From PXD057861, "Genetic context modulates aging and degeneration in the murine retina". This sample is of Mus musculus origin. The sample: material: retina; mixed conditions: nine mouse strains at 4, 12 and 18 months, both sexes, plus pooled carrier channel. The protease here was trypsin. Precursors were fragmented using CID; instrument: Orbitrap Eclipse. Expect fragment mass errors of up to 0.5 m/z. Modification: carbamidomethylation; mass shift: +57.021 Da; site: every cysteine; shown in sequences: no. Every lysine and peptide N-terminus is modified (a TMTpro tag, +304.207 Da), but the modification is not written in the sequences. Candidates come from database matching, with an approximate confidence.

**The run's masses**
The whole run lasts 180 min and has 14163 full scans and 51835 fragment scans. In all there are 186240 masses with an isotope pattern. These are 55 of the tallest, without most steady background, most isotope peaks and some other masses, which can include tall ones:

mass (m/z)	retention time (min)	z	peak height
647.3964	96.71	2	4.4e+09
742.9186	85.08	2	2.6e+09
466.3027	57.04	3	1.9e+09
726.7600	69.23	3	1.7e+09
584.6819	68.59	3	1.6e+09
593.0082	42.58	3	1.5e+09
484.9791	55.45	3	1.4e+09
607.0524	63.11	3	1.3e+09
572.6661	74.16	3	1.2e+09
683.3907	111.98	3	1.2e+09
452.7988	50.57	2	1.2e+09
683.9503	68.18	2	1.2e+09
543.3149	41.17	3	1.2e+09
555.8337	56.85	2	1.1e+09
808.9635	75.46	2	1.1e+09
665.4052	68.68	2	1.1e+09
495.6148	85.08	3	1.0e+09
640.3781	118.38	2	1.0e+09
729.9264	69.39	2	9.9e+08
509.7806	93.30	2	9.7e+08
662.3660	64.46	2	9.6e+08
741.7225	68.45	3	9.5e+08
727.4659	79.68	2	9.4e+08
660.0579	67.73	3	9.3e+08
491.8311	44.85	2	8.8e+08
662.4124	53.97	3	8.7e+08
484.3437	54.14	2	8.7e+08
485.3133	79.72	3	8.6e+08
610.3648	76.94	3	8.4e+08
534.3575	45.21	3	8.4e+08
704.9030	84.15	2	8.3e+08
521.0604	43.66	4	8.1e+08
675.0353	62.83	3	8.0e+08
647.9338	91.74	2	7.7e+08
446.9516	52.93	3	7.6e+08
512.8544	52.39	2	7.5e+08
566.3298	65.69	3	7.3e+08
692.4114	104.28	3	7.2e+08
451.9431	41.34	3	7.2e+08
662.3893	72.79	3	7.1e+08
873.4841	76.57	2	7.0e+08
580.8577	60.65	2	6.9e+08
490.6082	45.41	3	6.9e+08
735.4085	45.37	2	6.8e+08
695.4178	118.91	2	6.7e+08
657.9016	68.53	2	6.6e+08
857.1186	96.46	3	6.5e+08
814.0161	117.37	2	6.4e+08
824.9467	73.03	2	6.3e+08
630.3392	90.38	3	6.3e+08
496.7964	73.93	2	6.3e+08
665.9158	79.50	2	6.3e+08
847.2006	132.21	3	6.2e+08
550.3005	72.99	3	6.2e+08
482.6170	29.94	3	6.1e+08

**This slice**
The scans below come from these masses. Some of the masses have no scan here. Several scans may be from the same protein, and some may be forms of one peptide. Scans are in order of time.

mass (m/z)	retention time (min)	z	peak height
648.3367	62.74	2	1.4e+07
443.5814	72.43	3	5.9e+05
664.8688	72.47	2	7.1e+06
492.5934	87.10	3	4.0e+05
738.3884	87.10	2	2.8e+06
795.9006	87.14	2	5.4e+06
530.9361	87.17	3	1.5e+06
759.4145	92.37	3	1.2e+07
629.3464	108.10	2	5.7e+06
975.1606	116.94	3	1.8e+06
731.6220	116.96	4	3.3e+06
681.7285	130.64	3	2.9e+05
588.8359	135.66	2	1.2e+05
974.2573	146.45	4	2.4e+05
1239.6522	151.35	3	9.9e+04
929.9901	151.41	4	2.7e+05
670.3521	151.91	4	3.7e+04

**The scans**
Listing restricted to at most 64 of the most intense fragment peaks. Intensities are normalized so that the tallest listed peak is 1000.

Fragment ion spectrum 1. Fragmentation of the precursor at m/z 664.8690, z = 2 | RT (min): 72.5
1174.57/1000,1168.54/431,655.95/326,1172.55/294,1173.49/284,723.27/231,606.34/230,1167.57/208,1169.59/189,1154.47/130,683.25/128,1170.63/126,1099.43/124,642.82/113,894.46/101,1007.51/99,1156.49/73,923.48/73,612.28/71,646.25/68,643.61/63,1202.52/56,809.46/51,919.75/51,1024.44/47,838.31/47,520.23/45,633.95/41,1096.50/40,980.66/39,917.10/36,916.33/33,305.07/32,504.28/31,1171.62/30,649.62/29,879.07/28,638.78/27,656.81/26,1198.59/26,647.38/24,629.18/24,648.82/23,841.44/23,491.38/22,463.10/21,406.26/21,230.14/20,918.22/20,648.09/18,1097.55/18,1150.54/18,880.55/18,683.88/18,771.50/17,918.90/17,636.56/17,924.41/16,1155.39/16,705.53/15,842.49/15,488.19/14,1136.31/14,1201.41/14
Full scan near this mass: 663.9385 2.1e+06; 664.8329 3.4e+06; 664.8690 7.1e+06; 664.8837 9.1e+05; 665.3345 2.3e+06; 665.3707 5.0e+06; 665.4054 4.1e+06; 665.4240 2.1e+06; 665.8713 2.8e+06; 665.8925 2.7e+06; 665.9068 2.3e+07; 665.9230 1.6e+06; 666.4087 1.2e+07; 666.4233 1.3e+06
Assignments:
305.07: y2-NH3
406.26: b1
520.23: b2
646.25: y5
647.38: y5 13C
655.95: precursor-H2O²⁺
683.25: b3
809.46: y6
894.46: b5
923.48: y7
924.41: y7 13C
1007.51: b6
1154.47: b7
1155.39: b7 13C
Putative peptide: TNYPNIFR
Conf.: 99%

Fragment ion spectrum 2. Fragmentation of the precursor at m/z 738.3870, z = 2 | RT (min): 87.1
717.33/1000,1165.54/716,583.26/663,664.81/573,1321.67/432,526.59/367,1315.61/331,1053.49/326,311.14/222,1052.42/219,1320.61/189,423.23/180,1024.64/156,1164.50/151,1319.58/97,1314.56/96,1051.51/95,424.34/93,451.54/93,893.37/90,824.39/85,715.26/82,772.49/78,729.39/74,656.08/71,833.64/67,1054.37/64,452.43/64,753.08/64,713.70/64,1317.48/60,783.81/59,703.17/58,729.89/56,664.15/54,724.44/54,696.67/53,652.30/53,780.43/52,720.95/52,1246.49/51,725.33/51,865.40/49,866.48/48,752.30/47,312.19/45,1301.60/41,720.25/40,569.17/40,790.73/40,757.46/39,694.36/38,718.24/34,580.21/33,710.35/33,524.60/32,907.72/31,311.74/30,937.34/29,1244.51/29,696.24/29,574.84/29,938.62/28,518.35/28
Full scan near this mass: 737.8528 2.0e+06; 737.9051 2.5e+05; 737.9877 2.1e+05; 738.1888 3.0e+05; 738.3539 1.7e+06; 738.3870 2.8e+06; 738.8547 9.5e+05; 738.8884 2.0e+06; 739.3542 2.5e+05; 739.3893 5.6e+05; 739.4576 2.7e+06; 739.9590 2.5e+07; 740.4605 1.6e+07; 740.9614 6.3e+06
Assignments:
423.23: y3
583.26: b2
652.30: y6
696.24: b3
729.39: precursor-H2O²⁺
780.43: y7
824.39: b4
893.37: y8
1024.64: y9
1053.49: b7
1054.37: b7 13C
1301.60: b9
Putative peptide: FMIQGGDFTR
Conf.: 99%

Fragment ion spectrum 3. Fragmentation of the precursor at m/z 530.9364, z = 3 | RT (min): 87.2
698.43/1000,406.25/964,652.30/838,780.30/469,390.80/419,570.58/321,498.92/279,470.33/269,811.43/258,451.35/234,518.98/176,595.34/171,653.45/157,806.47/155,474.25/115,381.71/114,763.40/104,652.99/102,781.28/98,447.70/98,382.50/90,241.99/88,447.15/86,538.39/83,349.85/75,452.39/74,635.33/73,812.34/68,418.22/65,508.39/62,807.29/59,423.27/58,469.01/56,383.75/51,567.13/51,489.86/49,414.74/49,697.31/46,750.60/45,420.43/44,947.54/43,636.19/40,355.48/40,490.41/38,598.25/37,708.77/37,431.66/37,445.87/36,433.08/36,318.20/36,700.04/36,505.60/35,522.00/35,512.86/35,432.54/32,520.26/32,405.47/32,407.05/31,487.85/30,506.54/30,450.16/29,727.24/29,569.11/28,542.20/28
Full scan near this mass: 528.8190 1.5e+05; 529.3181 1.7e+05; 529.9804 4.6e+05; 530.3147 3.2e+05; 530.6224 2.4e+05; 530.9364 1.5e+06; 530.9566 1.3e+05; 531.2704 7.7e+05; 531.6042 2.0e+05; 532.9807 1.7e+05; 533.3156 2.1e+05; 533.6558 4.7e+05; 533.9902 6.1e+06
Relative to scan 2, this peptide measures about 115.03 Da heavier. Shared peaks include scan 2's y3, y6 and y7. Shifted by that mass: that scan's b2 to 698.43 (b3 here), b3 to 811.43 (b4 here).
Assignments:
381.71: y7-H2O²⁺
390.80: y7²⁺
406.25: y3-NH3 or b4²⁺
423.27: y3
447.70: y8²⁺
470.33: b5²⁺
498.92: b6²⁺
512.86: y9²⁺
520.26: y4-H2O
538.39: y4
595.34: y5
635.33: y6-NH3
636.19: y6-NH3 13C
652.30: y6
698.43: b3
763.40: y7-NH3
780.30: y7
781.28: y7 13C
811.43: b4
812.34: b4 13C
Putative peptide: DFMIQGGDFTR
Conf.: 99%

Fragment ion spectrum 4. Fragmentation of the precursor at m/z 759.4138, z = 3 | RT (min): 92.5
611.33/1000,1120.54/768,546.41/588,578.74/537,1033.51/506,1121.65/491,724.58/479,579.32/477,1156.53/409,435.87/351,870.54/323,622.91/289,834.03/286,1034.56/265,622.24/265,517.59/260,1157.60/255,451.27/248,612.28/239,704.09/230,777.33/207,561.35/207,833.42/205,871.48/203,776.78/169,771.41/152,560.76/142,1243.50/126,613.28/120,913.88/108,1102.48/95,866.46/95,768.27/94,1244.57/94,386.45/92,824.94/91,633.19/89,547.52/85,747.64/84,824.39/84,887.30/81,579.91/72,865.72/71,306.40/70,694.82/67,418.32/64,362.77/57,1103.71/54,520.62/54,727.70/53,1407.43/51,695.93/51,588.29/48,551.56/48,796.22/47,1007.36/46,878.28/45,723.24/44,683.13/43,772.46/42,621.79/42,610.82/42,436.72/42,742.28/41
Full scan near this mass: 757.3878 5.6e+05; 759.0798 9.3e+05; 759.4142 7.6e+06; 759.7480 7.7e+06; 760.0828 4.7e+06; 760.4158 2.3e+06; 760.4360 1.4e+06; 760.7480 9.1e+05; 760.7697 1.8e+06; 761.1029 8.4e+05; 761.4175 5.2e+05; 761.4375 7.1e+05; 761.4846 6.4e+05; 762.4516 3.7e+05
Assignments:
306.40: y2²⁺
362.77: y3²⁺
386.45: b4²⁺
418.32: b1
435.87: b5²⁺
451.27: y1
546.41: b2
547.52: b2 13C
560.76: b7²⁺
578.74: y7²⁺
611.33: y2
612.28: y2 13C
622.24: y8²⁺
694.82: y9-H2O²⁺
704.09: y9²⁺
724.58: y3
771.41: b4
772.46: b4 13C
777.33: b11²⁺
824.39: b12-H2O²⁺
833.42: b12²⁺
870.54: b5
871.48: b5 13C
887.30: y4
913.88: b13²⁺
1033.51: b6
1034.56: b6 13C
1120.54: b7
1121.65: b7 13C
1156.53: y7
1157.60: y7 13C
1243.50: y8
1244.57: y8 13C
Putative peptide: LQPQVYSPGDYICK
Conf.: 99%

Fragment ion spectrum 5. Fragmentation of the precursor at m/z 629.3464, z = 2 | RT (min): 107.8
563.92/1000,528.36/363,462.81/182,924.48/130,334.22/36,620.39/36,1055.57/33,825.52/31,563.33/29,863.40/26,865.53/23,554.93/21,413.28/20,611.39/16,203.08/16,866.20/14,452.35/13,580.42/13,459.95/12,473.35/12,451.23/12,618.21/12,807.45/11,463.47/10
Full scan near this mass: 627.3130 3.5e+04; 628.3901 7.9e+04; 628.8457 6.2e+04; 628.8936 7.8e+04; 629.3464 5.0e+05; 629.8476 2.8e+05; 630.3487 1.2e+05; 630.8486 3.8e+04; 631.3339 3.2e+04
Assignments:
334.22: y3
452.35: b1
462.81: b6²⁺
563.33: b2-NH3
580.42: b2
620.39: precursor-H2O²⁺
807.45: b5-H2O
825.52: b5
924.48: b6
1055.57: b7
Putative peptide: FQSSAVMAL
Conf.: 90%

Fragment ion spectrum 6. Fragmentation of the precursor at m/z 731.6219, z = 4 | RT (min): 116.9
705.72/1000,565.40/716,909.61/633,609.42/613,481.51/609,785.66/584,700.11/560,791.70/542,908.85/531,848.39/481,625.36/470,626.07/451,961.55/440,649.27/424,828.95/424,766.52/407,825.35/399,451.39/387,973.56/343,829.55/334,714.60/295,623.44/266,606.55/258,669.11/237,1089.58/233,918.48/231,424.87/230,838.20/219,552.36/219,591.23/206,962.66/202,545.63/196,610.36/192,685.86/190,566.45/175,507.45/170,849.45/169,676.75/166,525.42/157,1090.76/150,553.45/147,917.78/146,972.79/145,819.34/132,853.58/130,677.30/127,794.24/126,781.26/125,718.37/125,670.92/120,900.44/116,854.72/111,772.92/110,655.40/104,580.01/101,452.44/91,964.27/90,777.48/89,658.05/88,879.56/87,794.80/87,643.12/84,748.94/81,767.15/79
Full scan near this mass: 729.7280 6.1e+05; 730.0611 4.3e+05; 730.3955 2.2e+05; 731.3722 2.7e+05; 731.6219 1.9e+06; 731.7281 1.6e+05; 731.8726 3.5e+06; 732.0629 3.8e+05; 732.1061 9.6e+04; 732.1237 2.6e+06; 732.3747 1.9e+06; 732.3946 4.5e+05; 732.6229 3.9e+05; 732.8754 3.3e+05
Assignments:
451.39: y1
452.44: y1 13C
552.36: y2
565.40: b2
566.45: b2 13C
580.01: y7²⁺
609.42: y3
610.36: y3 13C
685.86: y9²⁺
714.60: y10²⁺
748.94: b10²⁺
777.48: b11²⁺
838.20: y12²⁺
848.39: b5
849.45: b5 13C
961.55: b6
962.66: b6 13C
1089.58: b7
1090.76: b7 13C
Putative peptide: FIPEGLQCSCGPDWYTVGTK
Conf.: 99%

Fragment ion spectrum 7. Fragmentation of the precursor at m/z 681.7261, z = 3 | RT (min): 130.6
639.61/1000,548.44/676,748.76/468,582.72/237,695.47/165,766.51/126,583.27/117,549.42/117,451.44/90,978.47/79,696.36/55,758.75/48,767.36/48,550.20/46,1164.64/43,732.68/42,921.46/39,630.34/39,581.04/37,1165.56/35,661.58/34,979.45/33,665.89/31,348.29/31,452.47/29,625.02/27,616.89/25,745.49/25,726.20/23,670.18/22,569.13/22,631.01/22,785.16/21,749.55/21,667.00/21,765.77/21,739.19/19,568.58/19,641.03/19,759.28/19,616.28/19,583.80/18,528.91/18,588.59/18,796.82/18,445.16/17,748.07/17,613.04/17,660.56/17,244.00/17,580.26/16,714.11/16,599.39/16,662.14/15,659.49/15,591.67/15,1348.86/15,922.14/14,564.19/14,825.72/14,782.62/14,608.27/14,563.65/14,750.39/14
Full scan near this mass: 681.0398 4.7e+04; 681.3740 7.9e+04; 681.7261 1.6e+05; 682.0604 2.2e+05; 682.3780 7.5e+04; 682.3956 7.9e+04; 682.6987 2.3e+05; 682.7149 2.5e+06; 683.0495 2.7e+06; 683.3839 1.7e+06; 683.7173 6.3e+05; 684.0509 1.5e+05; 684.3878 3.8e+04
Assignments:
348.29: y3²⁺
451.44: y1
548.44: y2
549.42: y2 13C
582.72: b8²⁺
630.34: b9-H2O²⁺
639.61: b9²⁺
665.89: b10-H2O²⁺
695.47: y3
696.36: y3 13C
748.76: b11²⁺
766.51: y4
767.36: y4 13C
921.46: b6
978.47: b7
979.45: b7 13C
1164.64: b8
1165.56: b8 13C
Putative peptide: TVMGDLGWIAFPK
Conf.: 99%

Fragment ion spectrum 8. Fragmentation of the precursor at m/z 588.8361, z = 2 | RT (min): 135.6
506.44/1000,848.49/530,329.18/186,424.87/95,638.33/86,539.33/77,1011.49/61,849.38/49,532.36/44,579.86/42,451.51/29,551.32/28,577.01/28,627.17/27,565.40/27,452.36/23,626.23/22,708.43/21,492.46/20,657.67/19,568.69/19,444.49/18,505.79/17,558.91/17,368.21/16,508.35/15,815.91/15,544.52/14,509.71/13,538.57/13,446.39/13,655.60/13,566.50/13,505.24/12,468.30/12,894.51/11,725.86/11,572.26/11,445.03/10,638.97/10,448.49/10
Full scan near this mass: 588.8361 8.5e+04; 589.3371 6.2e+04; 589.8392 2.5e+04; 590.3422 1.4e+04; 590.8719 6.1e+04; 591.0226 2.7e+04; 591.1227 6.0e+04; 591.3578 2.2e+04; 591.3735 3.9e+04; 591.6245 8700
Assignments:
329.18: y2
539.33: y4
551.32: b2
579.86: precursor-H2O²⁺
626.23: y5
638.33: b3
848.49: b5
849.38: b5 13C
1011.49: b6
Putative peptide: FVSPIYF
Conf.: 50%
Competing matches: FVSPLYF - 50%

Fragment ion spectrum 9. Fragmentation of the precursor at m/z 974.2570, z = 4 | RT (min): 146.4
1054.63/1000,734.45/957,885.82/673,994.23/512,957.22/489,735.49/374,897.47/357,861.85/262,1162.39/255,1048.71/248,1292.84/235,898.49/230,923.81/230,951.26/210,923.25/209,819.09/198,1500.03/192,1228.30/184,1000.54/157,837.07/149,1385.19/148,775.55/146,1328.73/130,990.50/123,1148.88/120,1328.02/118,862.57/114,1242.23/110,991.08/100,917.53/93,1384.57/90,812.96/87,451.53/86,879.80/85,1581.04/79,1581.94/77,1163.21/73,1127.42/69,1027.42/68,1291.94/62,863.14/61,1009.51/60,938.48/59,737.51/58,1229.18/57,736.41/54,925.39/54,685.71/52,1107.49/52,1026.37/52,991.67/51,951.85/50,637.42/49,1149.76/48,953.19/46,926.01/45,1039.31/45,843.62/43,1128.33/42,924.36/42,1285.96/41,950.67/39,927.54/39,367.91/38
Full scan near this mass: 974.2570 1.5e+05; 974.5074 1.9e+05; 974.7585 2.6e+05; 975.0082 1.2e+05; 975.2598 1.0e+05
Assignments:
367.91: y4²⁺
451.53: y1
637.42: y3
734.45: y4
735.49: y4 13C
897.47: y5
898.49: y5 13C
927.54: b6
990.50: b12²⁺
1009.51: y6-NH3
1026.37: y6
1127.42: y7
1128.33: y7 13C
1162.39: b15²⁺
1328.02: b18²⁺
1384.57: b19²⁺
1581.04: b22²⁺
Putative peptide: SIGYSDLFCLSKDDLMEALTEYPDAK
Conf.: 90%

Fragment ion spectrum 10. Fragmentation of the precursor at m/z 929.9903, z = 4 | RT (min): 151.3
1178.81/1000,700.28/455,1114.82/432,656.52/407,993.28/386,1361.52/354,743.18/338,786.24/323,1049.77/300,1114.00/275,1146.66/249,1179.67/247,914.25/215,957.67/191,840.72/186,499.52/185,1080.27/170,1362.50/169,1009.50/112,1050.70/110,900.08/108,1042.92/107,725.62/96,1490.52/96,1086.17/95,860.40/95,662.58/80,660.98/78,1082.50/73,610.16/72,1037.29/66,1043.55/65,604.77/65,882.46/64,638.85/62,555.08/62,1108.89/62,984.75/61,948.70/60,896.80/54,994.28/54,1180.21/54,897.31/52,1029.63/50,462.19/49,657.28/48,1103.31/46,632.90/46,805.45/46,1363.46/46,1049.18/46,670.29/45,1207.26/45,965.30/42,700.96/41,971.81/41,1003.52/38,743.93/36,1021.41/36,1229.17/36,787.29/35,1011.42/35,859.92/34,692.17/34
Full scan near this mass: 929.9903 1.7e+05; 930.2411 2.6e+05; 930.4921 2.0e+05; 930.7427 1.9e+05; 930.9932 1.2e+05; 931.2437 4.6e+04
Assignments:
462.19: y4
499.52: b3²⁺
660.98: b6²⁺
692.17: y6
725.62: b7²⁺
805.45: y7
840.72: b9²⁺
914.25: b10²⁺
957.67: b11²⁺
993.28: b12²⁺
1003.52: y9-H2O
1021.41: y9
1049.77: b13²⁺
1114.00: b14²⁺
1178.81: b15²⁺
1361.52: y13
1362.50: y13 13C
1490.52: y14
Putative peptide: FLKPLIETEFSALEEPGGESELTESLQD
Conf.: 99%

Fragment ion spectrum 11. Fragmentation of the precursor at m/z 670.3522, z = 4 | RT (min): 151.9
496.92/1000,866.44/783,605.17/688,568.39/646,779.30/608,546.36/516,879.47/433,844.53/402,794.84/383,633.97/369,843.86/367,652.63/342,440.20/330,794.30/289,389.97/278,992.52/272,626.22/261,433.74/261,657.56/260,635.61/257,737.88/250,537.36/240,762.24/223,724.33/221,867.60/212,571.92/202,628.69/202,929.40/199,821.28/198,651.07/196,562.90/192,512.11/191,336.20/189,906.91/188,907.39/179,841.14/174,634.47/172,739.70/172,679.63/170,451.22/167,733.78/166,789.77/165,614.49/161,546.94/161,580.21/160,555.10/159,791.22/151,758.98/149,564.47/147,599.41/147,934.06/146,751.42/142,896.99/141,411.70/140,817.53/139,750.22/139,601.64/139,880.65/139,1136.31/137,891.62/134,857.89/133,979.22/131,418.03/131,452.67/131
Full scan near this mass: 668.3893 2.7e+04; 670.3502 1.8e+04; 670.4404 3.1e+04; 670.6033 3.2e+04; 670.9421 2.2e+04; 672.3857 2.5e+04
Assignments:
418.03: y3
496.92: b7²⁺
537.36: a2
751.42: b4
779.30: y6
794.84: y13²⁺
843.86: y14²⁺
866.44: y7
867.60: y7 13C
879.47: b6
880.65: b6 13C
906.91: b14²⁺
992.52: b7
Putative peptide: LFADAGLVCITSFISPYTQDR
Conf.: 99%

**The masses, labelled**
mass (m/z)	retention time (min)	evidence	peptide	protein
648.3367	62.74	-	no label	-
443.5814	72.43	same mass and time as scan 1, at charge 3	TNYPNIFR	Cnga1
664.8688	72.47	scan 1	TNYPNIFR	Cnga1
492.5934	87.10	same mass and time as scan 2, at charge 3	FMIQGGDFTR	Ppib
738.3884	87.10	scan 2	FMIQGGDFTR	Ppib
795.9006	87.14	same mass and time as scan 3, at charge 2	DFMIQGGDFTR	Ppib
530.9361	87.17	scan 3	DFMIQGGDFTR	Ppib
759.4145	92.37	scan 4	LQPQVYSPGDYICK	Cnga1
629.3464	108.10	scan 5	FQSSAVMAL	H3c2 (or a close relative)
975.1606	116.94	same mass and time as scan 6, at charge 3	FIPEGLQCSCGPDWYTVGTK	Opn1sw
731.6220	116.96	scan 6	FIPEGLQCSCGPDWYTVGTK	Opn1sw
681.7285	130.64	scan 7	TVMGDLGWIAFPK	receptor protein-tyrosine kinase (Q8C276)
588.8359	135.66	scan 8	FVSPIYF (I or L uncertain)	Man2c1
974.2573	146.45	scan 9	SIGYSDLFCLSKDDLMEALTEYPDAK	Cnga1 (or a close relative)
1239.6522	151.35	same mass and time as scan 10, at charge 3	FLKPLIETEFSALEEPGGESELTESLQD	Cnga1
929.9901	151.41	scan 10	FLKPLIETEFSALEEPGGESELTESLQD	Cnga1
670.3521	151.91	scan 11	LFADAGLVCITSFISPYTQDR	Papss1

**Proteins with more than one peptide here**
- Scans 1, 4, 9 and 10: 4 peptides of Cyclic nucleotide-gated channel alpha-1 (Cnga1, P29974). These scans cover residues 284-291, 487-500, 559-584 and 657-684 of its 684 residues. 1 of the peptides could also come from a close relative.
- Scans 2 and 3: 2 peptides of Peptidyl-prolyl cis-trans isomerase B (Ppib, P24369). These scans cover residues 99-109 of its 216 residues.